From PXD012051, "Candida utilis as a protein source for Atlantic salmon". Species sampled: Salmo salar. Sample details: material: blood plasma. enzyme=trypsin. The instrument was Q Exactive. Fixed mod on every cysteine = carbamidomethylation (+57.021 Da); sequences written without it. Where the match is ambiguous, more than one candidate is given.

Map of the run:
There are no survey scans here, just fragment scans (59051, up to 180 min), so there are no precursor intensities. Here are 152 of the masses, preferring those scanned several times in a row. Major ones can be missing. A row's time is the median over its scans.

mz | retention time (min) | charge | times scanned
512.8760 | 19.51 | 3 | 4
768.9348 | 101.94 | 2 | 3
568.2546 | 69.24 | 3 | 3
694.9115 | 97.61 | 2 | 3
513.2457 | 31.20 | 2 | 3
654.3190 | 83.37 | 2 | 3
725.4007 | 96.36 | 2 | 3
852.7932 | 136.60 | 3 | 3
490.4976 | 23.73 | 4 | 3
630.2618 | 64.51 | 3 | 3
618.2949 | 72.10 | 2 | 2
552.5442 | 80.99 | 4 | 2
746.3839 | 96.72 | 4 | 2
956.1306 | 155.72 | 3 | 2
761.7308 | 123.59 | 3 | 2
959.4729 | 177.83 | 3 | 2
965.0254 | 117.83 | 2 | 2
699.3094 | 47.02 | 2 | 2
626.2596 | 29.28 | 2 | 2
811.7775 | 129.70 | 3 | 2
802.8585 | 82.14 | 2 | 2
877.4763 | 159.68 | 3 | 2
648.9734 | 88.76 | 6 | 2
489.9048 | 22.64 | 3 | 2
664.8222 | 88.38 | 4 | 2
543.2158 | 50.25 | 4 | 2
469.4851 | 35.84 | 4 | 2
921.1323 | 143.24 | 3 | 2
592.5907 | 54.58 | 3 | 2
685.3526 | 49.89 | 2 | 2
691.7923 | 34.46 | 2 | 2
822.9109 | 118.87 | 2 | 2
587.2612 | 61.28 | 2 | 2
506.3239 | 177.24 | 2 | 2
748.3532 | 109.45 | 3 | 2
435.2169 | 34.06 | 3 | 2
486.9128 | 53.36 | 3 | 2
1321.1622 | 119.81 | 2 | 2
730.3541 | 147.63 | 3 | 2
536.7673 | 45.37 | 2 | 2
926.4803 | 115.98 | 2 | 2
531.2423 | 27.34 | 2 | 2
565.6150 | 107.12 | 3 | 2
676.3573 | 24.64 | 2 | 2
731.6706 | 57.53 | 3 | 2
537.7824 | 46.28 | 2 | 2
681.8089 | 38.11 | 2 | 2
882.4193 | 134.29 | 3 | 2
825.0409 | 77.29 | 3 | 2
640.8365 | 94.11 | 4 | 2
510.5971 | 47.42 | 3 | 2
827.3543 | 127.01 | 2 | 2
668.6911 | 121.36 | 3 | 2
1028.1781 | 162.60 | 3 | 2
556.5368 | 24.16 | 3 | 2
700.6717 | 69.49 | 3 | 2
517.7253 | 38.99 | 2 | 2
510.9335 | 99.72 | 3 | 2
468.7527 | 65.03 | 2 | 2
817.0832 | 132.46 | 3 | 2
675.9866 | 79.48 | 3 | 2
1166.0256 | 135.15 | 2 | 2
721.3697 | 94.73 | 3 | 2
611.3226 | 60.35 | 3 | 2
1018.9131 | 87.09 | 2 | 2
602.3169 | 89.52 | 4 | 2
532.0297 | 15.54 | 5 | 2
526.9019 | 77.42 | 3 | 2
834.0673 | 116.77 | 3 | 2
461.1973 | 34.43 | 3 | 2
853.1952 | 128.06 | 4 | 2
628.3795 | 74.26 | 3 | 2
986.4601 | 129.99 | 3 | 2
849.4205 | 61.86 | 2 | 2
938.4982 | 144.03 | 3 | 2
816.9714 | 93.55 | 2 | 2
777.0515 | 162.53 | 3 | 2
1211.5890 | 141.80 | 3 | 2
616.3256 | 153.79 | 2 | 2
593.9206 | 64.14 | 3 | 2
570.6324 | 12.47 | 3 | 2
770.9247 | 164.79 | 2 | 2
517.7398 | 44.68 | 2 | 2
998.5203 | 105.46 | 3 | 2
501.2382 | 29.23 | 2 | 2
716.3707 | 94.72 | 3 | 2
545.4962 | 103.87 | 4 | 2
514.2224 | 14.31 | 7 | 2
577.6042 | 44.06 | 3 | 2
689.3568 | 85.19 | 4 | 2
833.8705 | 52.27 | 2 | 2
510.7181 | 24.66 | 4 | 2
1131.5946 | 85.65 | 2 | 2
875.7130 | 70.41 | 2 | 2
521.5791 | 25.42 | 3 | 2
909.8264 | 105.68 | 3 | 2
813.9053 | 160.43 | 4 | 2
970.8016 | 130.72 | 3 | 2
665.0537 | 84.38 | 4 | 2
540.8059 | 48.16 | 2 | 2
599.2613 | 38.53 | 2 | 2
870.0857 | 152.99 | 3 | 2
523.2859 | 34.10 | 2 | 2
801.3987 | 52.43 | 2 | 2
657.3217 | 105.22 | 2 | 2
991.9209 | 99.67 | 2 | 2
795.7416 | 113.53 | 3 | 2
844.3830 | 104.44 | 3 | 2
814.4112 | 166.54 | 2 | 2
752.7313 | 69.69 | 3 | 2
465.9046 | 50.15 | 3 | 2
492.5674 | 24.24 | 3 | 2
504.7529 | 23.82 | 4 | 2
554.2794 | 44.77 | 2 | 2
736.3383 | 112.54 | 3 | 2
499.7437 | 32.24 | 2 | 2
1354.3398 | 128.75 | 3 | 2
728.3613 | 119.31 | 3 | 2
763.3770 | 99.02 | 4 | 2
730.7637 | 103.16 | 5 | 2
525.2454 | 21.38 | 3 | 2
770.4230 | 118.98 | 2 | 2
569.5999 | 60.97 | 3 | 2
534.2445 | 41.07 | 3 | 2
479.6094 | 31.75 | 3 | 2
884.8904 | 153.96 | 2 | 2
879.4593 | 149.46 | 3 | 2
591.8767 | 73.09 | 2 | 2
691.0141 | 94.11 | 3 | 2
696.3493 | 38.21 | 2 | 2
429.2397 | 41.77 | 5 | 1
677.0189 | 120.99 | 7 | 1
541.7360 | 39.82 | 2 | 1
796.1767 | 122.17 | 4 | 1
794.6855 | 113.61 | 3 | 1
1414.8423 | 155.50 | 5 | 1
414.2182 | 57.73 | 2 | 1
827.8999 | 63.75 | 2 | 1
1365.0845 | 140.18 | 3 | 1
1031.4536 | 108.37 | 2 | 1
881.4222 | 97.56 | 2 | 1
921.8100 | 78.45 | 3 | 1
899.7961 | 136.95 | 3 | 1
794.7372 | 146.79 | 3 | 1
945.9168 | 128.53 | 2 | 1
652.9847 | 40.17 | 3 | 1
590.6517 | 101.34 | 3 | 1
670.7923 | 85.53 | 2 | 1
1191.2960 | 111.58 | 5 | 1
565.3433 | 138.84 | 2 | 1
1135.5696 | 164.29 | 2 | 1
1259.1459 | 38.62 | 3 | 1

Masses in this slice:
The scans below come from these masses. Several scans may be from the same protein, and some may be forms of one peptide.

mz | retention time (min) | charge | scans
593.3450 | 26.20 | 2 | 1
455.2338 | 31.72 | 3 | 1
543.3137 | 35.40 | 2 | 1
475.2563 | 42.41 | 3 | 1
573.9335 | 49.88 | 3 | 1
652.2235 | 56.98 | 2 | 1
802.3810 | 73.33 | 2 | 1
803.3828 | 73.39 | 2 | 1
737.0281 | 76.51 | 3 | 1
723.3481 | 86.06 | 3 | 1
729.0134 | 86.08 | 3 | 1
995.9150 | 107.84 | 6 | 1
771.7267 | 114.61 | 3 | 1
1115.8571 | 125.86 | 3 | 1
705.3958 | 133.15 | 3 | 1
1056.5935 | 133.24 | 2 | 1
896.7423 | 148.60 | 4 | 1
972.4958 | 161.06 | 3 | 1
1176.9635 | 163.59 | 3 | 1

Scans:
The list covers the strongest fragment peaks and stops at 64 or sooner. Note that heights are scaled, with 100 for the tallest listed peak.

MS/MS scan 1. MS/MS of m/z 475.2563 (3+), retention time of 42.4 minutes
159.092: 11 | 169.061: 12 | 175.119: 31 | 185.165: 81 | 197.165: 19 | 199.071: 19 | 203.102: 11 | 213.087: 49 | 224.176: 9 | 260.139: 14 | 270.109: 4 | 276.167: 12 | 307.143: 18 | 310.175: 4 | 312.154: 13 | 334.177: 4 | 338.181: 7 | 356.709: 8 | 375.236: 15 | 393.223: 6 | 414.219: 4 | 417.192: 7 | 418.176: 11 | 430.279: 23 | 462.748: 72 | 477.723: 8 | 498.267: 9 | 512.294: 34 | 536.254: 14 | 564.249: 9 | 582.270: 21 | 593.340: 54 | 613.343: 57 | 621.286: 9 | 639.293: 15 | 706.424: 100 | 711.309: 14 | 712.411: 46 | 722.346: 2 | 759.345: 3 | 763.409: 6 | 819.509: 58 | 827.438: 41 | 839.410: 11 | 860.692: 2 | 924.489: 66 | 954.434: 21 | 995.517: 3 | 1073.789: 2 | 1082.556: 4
Best hit: VIESAPDVTHVTR 0.99
Protein: Periostin isoform X1 (LOC106612876, A0A1S3T049)
Fragment annotation:
y1+: 175.119
a2+: 185.165
PD internal: 213.087
y2+: 276.167
PDV internal: 312.154
VTH internal: 338.181
y6++: 356.709
y3+: 375.236
y7++: 414.219
y8++: 462.748
y9++: 498.267
y4+: 512.294
y5+: 613.343
y6+: 712.411
y7+: 827.438
y8+: 924.489
y10+: 1082.556
Probably co-isolated: KLLYGVVR/2 at m/z 474.31, with y4+ 430.279, y5+ 593.340, y6+ 706.424, y7+ 819.509

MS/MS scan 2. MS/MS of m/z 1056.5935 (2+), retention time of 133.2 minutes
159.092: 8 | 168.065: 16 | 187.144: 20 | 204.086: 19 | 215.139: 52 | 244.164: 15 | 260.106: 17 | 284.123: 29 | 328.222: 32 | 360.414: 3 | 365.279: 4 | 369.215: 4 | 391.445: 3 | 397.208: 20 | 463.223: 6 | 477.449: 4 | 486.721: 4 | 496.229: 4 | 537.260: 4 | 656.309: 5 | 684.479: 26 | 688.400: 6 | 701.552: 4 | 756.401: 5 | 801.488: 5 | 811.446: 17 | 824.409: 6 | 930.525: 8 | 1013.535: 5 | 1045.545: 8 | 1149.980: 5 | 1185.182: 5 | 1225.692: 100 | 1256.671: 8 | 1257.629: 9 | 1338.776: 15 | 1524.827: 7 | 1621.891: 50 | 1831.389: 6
Best hit: TLLYPGELPAGNSDLLGLLR 0.90
Protein: Periostin isoform X1 (LOC106612876, A0A1S3T049)
Fragment annotation:
a2+: 187.144
b2+: 215.139
PGE internal: 284.123
b3+: 328.222
PGEL internal: 397.208
y6+: 684.479
b7-H2O+: 756.401
y16++: 811.446
y12+: 1225.692
y13+: 1338.776
y15+: 1524.827
y16+: 1621.891

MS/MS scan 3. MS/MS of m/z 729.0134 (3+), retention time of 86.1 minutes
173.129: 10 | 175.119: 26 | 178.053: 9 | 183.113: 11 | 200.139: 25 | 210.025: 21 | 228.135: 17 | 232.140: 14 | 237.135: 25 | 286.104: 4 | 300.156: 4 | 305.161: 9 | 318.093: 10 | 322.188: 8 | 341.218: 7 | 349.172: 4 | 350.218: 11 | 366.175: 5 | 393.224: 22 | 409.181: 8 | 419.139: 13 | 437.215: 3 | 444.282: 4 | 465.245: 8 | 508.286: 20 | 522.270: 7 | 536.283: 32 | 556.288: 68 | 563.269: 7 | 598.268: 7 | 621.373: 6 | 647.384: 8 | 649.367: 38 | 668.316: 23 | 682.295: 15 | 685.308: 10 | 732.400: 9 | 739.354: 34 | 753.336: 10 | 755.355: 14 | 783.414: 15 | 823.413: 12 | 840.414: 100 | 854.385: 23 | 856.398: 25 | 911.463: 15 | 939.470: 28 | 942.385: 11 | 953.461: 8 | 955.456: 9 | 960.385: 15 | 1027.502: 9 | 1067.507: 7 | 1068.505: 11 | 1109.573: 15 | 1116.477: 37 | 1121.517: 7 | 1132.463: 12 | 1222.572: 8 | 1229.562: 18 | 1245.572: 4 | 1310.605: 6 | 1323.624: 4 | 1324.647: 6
Best hit: VTMEHSGM[Oxidation]SVGLVTACLYGR via the M+1 peak 0.98
Protein: Biotinidase-like (LOC123730898, A0ABM3E298)
Fragment annotation:
a2+: 173.129
y1+: 175.119
b2-H2O+: 183.113
y2+: 232.140
y4+: 508.286
b5+: 598.268
y5+: 668.316
y6+: 739.354
y8+: 939.470
y10+: 1109.573
b11+: 1132.463
b12+: 1245.572

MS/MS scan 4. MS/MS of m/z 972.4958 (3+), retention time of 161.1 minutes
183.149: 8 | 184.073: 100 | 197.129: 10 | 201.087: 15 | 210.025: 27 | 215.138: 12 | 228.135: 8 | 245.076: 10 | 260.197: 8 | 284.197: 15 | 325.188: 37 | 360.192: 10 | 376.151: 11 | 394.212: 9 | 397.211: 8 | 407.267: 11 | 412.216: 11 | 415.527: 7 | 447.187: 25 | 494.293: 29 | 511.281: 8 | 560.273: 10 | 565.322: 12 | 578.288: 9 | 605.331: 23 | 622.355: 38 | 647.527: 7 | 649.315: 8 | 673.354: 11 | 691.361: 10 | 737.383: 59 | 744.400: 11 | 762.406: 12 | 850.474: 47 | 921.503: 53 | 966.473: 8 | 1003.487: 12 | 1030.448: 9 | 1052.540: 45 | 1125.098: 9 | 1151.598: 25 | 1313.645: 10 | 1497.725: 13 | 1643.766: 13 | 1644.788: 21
Best hit: AEYTLLAPLNSVFTDEVMAIDQSFLK 0.99
Protein: Periostin isoform X1 (LOC106612876, A0A1S3T049)
Fragment annotation:
TL-H2O internal: 197.129
b2+: 201.087
TL internal: 215.138
LN internal: 228.135
DE internal: 245.076
y2+: 260.197
PLN internal: 325.188
y6-H2O++: 360.192
y3+: 407.267
PLNS internal: 412.216
b4-H2O+: 447.187
y4+: 494.293
b5-H2O+: 560.273
b5+: 578.288
y5-NH3+: 605.331
y5+: 622.355
b6-H2O+: 673.354
b6+: 691.361
y6+: 737.383
b7-H2O+: 744.400
b7+: 762.406
y7+: 850.474
y8+: 921.503
y9+: 1052.540
y10+: 1151.598
y14+: 1643.766

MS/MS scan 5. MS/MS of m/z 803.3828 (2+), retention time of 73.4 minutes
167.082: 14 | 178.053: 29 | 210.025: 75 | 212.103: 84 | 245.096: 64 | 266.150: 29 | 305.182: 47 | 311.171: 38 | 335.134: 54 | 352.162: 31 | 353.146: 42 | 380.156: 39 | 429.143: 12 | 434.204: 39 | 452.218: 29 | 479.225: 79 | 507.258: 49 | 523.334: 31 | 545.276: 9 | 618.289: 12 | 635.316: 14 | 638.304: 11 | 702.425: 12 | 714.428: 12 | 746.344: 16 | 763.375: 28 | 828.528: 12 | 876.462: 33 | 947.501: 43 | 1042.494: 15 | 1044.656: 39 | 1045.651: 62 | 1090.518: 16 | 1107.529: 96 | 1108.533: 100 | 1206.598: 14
Best hit: EGPNVCALQQAMGTK via the M+2 peak 0.99
Protein: Periostin isoform X1 (LOC106612876, A0A1S3T049)
Fragment annotation:
y3+: 305.182
PNV internal: 311.171
b4-H2O+: 380.156
b5-H2O+: 479.225
y5+: 507.258
y6-NH3+: 618.289
y6+: 635.316
y7-NH3+: 746.344
y7+: 763.375
y8+: 876.462
y9+: 947.501
y10+: 1107.529
y10+ M+1: 1108.533
y11+: 1206.598

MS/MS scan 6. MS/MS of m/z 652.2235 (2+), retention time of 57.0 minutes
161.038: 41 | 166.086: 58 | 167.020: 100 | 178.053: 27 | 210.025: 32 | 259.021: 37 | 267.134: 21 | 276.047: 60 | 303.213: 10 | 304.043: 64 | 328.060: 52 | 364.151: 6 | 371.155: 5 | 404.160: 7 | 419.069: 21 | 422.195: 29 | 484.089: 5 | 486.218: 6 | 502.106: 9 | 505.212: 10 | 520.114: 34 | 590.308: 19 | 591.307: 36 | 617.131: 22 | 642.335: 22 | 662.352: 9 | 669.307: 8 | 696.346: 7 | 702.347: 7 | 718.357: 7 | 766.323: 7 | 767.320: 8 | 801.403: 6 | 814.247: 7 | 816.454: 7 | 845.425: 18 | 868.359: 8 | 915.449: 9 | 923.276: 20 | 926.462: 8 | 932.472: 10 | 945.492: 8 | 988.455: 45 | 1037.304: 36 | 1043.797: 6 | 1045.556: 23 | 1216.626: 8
Best hit: no reliable match

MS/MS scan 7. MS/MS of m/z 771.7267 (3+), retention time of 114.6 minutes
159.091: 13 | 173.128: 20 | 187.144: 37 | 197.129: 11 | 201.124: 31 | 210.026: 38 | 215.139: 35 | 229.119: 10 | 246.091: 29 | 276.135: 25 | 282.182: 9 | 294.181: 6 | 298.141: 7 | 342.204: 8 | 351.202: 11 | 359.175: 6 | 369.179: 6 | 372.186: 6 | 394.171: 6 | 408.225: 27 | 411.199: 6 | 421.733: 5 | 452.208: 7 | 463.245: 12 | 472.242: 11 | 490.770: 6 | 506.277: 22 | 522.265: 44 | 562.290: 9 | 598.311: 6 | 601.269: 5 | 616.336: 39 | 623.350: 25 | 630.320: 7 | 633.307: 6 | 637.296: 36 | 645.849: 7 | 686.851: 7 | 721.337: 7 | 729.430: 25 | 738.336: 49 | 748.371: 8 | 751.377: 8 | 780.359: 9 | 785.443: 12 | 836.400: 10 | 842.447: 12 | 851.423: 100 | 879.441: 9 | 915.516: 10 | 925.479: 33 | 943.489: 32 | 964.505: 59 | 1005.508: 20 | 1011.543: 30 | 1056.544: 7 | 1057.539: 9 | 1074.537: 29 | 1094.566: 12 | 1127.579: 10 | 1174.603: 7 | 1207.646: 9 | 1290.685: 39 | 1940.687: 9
Best hit: TLMKPAEATMFQILTDNGGFK 0.99
Protein: Periostin isoform X1 (LOC106612876, A0A1S3T049)
Fragment annotation:
a2+: 187.144
b2-H2O+: 197.129
b2+: 215.139
FQ internal: 276.135
y2+: 294.181
PAE internal: 298.141
y3+: 351.202
PAEA internal: 369.179
y4+: 408.225
b8++: 421.733
b9-H2O++: 463.245
b9++: 472.242
y5+: 522.265
PAEATM internal: 601.269
y6+: 637.296
y7+: 738.336
y15++: 836.400
b8+: 842.447
y8+: 851.423
b9-H2O+: 925.479
b9+: 943.489
y9+: 964.505
b10+: 1074.537

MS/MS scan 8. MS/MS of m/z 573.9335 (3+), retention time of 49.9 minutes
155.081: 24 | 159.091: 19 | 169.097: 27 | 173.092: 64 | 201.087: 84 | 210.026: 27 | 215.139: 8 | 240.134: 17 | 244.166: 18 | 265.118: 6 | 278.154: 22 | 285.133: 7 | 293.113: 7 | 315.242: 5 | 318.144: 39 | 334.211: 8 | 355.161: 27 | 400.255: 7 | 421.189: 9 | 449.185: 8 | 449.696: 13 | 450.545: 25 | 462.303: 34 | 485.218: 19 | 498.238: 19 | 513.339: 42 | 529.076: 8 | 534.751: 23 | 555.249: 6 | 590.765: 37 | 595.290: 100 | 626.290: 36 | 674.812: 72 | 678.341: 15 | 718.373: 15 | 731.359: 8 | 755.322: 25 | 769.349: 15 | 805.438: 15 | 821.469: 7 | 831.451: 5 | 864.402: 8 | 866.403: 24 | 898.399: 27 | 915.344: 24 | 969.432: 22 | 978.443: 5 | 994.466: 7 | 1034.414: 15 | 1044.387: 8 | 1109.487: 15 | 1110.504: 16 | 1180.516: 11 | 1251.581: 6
Best hit: KATVLYECCPGYMK 0.99
Protein: Periostin isoform X1 (LOC106612876, A0A1S3T049)
Fragment annotation:
y2+: 278.154
PGY internal: 318.144
b4+: 400.255
PGYM internal: 449.185
y4+: 498.238
b5+: 513.339
y5+: 595.290
y6+: 755.322
b7+: 805.438
y7+: 915.344
y8+: 1044.387

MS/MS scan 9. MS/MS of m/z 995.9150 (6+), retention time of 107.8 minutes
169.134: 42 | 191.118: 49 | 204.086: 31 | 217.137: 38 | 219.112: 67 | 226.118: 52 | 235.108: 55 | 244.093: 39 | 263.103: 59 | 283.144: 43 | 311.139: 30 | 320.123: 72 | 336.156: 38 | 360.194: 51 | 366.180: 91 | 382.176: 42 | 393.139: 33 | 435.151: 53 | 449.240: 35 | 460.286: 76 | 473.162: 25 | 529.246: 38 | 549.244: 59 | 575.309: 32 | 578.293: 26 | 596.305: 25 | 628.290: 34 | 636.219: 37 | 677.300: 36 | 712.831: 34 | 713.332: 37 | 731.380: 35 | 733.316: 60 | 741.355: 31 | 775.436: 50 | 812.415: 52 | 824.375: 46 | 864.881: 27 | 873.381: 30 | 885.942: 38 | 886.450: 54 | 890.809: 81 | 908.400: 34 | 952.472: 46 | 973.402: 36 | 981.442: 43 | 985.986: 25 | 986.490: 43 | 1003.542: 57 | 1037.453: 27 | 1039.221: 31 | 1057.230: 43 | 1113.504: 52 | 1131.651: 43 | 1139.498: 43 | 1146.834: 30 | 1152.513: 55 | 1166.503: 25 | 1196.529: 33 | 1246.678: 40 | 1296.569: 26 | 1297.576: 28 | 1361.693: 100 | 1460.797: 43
Best hit: no peptide assigned
Part of the spectrum fits: AFFYVDDKDLTVDITAR/2 at m/z 995.00, with b2+ 219.112, b3+ 366.180, y4+ 460.286, b4+ 529.246, y7+ 775.436, y9+ 1003.542, y12+ 1361.693

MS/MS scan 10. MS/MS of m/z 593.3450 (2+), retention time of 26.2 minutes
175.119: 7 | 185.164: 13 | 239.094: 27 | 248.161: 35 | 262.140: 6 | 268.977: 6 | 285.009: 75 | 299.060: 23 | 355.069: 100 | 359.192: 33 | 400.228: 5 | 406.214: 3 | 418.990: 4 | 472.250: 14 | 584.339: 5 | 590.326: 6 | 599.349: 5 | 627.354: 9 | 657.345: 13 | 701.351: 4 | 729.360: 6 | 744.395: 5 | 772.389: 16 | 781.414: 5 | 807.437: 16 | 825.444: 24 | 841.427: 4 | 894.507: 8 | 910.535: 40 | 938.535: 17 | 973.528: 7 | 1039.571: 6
Best hit: VIEREPTITK 0.99
Protein: Periostin isoform X1 (LOC106612876, A0A1S3T049)
Fragment annotation:
a2+: 185.164
y2+: 248.161
p-H2O++: 584.339
a5+: 599.349
b5+: 627.354
b7-H2O+: 807.437
b7+: 825.444
a8+: 910.535
b8+: 938.535
y8+: 973.528
b9+: 1039.571

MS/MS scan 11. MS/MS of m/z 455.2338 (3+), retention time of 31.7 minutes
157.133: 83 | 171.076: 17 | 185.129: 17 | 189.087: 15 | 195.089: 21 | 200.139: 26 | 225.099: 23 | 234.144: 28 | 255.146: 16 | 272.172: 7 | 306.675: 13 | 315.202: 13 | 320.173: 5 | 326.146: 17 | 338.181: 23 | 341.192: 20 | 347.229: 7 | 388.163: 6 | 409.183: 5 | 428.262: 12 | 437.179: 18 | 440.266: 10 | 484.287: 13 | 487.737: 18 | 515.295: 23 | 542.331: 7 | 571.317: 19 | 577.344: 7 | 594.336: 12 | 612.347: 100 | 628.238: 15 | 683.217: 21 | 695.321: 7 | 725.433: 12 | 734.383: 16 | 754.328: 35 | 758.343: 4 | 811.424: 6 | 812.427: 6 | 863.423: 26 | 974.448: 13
Best hit: AISTQEYSHISK 0.99
Protein: a variant or close relative of Periostin isoform X1 (LOC106612876, A0A1S3T049)
Fragment annotation:
a2+: 157.133
b2+: 185.129
y2+: 234.144
SHI-H2O internal: 320.173
SHI internal: 338.181
y3+: 347.229
YSH internal: 388.163
y4+: 484.287
y8-NH3++: 487.737
y5+: 571.317
y6+: 734.383
y7+: 863.423
y8-NH3+: 974.448

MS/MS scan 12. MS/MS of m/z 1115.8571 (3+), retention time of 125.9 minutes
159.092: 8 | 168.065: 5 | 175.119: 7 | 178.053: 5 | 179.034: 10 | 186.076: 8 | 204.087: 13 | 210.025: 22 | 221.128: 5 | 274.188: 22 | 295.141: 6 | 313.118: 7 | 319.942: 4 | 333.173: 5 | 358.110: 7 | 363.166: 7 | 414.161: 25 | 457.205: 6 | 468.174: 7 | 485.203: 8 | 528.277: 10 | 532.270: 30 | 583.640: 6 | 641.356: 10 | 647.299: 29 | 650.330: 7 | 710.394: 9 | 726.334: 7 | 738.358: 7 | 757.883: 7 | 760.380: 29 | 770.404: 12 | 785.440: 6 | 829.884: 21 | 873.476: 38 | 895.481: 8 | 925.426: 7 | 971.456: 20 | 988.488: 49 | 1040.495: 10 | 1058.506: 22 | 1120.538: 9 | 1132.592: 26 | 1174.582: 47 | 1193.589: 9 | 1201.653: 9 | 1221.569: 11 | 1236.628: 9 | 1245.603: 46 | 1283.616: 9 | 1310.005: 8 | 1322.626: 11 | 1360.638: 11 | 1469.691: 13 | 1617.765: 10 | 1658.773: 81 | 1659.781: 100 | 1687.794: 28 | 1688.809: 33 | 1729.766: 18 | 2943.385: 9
Best hit: LREEIEGSGSYTFFAPSNDAWDLLDEEVR 0.99
Protein: Periostin isoform X1 (LOC106612876, A0A1S3T049)
Fragment annotation:
immonium W: 159.092
y1+: 175.119
y2+: 274.188
PSND internal: 414.161
PSNDA internal: 485.203
b4+: 528.277
y4+: 532.270
b5+: 641.356
y5+: 647.299
b13-H2O++: 726.334
y6+: 760.380
b6+: 770.404
y14++: 829.884
y7+: 873.476
y8-NH3+: 971.456
y8+: 988.488
b10-H2O+: 1040.495
b10+: 1058.506
y9+: 1174.582
b11+: 1221.569
y10+: 1245.603
b12+: 1322.626
y11+: 1360.638
b13+: 1469.691
y14+: 1658.773
y14+ M+1: 1659.781
b15+: 1687.794
b15+ M+1: 1688.809
b26+: 2943.385

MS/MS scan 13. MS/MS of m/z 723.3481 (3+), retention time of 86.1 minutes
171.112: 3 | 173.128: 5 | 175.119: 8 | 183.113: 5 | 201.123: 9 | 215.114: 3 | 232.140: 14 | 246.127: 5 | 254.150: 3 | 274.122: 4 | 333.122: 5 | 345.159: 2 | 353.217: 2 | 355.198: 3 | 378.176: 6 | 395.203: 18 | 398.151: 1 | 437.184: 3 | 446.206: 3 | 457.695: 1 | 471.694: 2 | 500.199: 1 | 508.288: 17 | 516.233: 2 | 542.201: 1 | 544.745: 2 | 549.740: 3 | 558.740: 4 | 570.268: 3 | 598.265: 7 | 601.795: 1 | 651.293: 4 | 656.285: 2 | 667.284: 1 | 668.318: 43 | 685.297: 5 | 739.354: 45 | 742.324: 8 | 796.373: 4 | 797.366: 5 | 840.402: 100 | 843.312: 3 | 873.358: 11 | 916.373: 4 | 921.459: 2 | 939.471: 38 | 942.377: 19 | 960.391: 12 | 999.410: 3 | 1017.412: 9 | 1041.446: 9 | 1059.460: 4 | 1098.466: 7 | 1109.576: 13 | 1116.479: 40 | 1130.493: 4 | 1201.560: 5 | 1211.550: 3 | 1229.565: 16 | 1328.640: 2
Best hit: VTMEHSGMSVGLVTACLYGR 0.99
Protein: Biotinidase-like (LOC123730898, A0ABM3E298)
Fragment annotation:
GL internal: 171.112
a2+: 173.128
y1+: 175.119
b2-H2O+: 183.113
b2+: 201.123
y2-NH3+: 215.114
y2+: 232.140
CL-CO internal: 246.127
CL internal: 274.122
TAC internal: 333.122
ACL internal: 345.159
y3-NH3+: 378.176
y3+: 395.203
MEH internal: 398.151
b8++: 437.184
TACL internal: 446.206
b9-H2O++: 471.694
y4+: 508.288
b11-H2O++: 549.740
b11++: 558.740
a5+: 570.268
b5+: 598.265
y5-NH3+: 651.293
b6-H2O+: 667.284
y5+: 668.318
b6+: 685.297
y6+: 739.354
b7+: 742.324
y7+: 840.402
b8+: 873.358
y8-H2O+: 921.459
y8+: 939.471
b9-H2O+: 942.377
b9+: 960.391
b10-H2O+: 1041.446
b10+: 1059.460
b11-H2O+: 1098.466
y10+: 1109.576
b11+: 1116.479
b12-H2O+: 1211.550
b12+: 1229.565
b13+: 1328.640

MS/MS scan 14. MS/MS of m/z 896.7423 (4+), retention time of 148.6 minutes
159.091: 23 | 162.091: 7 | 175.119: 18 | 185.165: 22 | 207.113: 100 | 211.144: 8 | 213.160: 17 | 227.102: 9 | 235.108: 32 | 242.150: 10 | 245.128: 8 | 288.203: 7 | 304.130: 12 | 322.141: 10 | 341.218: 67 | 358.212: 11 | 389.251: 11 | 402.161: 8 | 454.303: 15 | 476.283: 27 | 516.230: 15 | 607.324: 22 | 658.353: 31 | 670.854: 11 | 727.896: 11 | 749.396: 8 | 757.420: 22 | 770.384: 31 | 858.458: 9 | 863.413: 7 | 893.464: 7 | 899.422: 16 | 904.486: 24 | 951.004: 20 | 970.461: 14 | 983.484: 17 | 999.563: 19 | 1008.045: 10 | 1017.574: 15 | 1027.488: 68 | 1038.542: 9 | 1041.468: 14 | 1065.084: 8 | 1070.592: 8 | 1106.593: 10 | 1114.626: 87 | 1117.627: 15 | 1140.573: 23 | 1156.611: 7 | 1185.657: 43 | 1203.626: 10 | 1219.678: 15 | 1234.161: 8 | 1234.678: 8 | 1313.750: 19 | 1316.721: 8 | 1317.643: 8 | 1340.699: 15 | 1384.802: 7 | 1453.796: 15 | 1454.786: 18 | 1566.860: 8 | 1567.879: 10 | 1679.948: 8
Best hit: unidentified
Part of the spectrum fits: SFSSFSALRPFLIILWSDQAKAPLFVGRVTEP/4 at m/z 895.74, with b2+ 235.108, b3+ 322.141, y6+ 658.353, y7+ 757.420, y8+ 904.486, y9+ 1017.574, y10+ 1114.626, y11+ 1185.657, y12+ 1313.750, b12+ 1340.699, y13+ 1384.802, b14+ 1566.860, b15+ 1679.948

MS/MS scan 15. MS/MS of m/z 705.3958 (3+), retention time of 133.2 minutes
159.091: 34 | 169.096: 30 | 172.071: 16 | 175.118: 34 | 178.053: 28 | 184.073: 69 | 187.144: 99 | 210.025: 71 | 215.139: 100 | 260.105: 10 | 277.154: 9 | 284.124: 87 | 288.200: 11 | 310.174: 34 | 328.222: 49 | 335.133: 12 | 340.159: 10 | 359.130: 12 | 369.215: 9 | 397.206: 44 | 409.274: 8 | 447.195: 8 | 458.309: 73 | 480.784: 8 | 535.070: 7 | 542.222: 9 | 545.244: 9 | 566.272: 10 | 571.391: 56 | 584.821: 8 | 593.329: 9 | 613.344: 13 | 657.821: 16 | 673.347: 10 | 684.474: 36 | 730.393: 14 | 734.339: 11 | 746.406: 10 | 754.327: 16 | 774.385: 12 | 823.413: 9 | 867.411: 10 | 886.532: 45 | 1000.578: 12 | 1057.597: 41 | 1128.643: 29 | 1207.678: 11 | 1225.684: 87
Best hit: TLLYPGELPAGNSDLLGLLR via the M+2 peak 0.99
Protein: Periostin isoform X1 (LOC106612876, A0A1S3T049)
Fragment annotation:
PA internal: 169.096
GN internal: 172.071
y1+: 175.118
a2+: 187.144
b2+: 215.139
LY internal: 277.154
PGE internal: 284.124
y2+: 288.200
b3+: 328.222
PAGN internal: 340.159
PGEL internal: 397.206
y4+: 458.309
PAGNSD internal: 542.222
y5+: 571.391
y12++: 613.344
y6+: 684.474
y8+: 886.532
y9+: 1000.578
y10+: 1057.597
y11+: 1128.643
y12-H2O+: 1207.678
y12+: 1225.684

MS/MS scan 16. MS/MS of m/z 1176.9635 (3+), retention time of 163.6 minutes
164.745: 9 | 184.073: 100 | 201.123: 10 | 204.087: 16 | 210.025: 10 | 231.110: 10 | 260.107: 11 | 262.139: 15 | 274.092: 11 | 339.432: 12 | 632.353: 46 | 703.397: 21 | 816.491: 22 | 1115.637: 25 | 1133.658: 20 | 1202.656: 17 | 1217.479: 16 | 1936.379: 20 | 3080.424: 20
Best hit: VITAVGNTIQDVIEVDDDLTTLSEVALASGLLDK via the M+1 peak 0.55
Protein: Periostin isoform X1 (LOC106612876, A0A1S3T049), if the peptide is right
Fragment annotation:
y2+: 262.139
y6+: 632.353
y7+: 703.397
y8+: 816.491
y11+: 1115.637
y12+: 1202.656

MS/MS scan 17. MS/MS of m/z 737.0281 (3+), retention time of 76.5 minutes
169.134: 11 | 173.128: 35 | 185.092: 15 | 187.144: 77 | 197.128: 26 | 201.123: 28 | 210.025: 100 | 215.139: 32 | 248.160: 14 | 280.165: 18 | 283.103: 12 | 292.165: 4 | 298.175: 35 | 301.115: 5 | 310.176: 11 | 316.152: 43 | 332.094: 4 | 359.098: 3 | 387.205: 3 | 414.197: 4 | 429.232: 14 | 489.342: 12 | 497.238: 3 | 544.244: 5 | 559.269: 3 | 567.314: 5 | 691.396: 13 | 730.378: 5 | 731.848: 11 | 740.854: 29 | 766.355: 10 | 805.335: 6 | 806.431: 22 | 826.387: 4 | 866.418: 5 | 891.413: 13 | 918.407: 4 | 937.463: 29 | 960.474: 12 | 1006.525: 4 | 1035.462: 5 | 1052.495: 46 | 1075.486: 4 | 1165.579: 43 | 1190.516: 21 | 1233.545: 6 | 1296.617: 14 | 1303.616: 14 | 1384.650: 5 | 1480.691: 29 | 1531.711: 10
Best hit: ITTIEGNPSMLDMDSDKITK 0.99
Protein: Periostin isoform X1 (LOC106612876, A0A1S3T049)
Fragment annotation:
PS internal: 185.092
a2+: 187.144
b2-H2O+: 197.128
b2+: 215.139
y2+: 248.160
EGN-H2O internal: 283.103
b3-H2O+: 298.175
EGN internal: 301.115
IEGN internal: 414.197
y4+: 489.342
PSMLD internal: 544.244
y6+: 691.396
y13-H2O++: 731.848
y13++: 740.854
y7+: 806.431
y15++: 826.387
y8+: 937.463
y9-NH3+: 1035.462
y9+: 1052.495
y10+: 1165.579
y11+: 1296.617
y13+: 1480.691

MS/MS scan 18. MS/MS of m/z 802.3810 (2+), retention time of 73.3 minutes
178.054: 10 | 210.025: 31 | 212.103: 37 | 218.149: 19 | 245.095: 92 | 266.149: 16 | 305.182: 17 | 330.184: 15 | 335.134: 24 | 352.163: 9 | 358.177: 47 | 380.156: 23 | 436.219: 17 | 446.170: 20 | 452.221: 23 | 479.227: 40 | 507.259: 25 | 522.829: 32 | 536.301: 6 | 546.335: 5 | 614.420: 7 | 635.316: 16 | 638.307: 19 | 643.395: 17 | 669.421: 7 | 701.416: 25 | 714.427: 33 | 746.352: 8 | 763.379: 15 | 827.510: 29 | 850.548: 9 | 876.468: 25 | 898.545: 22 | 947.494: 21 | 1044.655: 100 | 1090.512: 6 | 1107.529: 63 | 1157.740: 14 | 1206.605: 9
Best hit: EGPNVCALQQAMGTK 0.99
Protein: Periostin isoform X1 (LOC106612876, A0A1S3T049)
Fragment annotation:
y3+: 305.182
b4-H2O+: 380.156
y4+: 436.219
b5-H2O+: 479.227
y5+: 507.259
y6+: 635.316
y7-NH3+: 746.352
y7+: 763.379
y8+: 876.468
y9+: 947.494
y10-NH3+: 1090.512
y10+: 1107.529
y11+: 1206.605

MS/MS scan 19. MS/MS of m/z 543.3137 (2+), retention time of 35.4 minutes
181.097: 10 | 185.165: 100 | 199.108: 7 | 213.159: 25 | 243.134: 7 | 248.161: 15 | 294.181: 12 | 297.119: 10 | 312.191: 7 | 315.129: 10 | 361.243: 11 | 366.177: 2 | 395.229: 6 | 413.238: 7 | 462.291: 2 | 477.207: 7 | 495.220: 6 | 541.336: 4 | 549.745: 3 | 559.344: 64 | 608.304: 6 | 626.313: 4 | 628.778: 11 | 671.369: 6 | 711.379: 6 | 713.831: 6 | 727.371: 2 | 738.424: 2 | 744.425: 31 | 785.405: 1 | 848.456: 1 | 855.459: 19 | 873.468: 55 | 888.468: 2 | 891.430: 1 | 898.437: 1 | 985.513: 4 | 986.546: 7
Best hit: VIEGQPTITK 0.99
Protein: Periostin isoform X1 (LOC106612876, A0A1S3T049)
Fragment annotation:
PT-H2O internal: 181.097
a2+: 185.165
PT internal: 199.108
b2+: 213.159
IE internal: 243.134
y2+: 248.161
PTI-H2O internal: 294.181
EGQ-H2O internal: 297.119
PTI internal: 312.191
EGQ internal: 315.129
y3+: 361.243
PTIT internal: 413.238
y4+: 462.291
y5-H2O+: 541.336
y5+: 559.344
y7+: 744.425
y8-H2O+: 855.459
y8+: 873.468
y9+: 986.546

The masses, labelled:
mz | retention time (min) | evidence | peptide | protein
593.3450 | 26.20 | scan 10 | VIEREPTITK | Periostin isoform X1 (A0A1S3T049)
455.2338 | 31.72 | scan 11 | AISTQEYSHISK | a variant or close relative of Periostin isoform X1 (A0A1S3T049)
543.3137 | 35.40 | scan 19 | VIEGQPTITK | Periostin isoform X1 (A0A1S3T049)
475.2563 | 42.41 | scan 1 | VIESAPDVTHVTR | Periostin isoform X1 (A0A1S3T049)
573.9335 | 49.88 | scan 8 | KATVLYECCPGYMK | Periostin isoform X1 (A0A1S3T049)
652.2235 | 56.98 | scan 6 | unknown | -
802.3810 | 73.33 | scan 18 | EGPNVCALQQAMGTK | Periostin isoform X1 (A0A1S3T049)
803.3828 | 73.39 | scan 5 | EGPNVCALQQAMGTK via the M+2 peak | Periostin isoform X1 (A0A1S3T049)
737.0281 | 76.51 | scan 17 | ITTIEGNPSMLDMDSDKITK | Periostin isoform X1 (A0A1S3T049)
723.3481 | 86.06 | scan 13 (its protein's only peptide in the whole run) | VTMEHSGMSVGLVTACLYGR | Biotinidase-like (A0ABM3E298) (rests on one peptide)
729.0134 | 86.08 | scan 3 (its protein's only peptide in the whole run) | VTMEHSGM[Oxidation]SVGLVTACLYGR via the M+1 peak | Biotinidase-like (A0ABM3E298) (rests on one peptide)
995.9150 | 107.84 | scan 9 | unknown | -
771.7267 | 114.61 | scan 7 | TLMKPAEATMFQILTDNGGFK | Periostin isoform X1 (A0A1S3T049)
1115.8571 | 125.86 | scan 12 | LREEIEGSGSYTFFAPSNDAWDLLDEEVR | Periostin isoform X1 (A0A1S3T049)
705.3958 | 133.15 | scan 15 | TLLYPGELPAGNSDLLGLLR via the M+2 peak | Periostin isoform X1 (A0A1S3T049)
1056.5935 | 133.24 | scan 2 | TLLYPGELPAGNSDLLGLLR | Periostin isoform X1 (A0A1S3T049)
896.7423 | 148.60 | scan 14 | unknown | -
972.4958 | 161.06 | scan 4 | AEYTLLAPLNSVFTDEVMAIDQSFLK | Periostin isoform X1 (A0A1S3T049)
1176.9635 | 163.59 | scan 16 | VITAVGNTIQDVIEVDDDLTTLSEVALASGLLDK via the M+1 peak (uncertain) | Periostin isoform X1 (A0A1S3T049), if the peptide is right

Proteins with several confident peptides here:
- Scans 1, 2, 4, 5, 7, 8, 10, 11, 12, 15, 17, 18 and 19: 11 peptides of Periostin isoform X1 (LOC106612876, A0A1S3T049) or of its close relatives. Scan 16 may belong here too.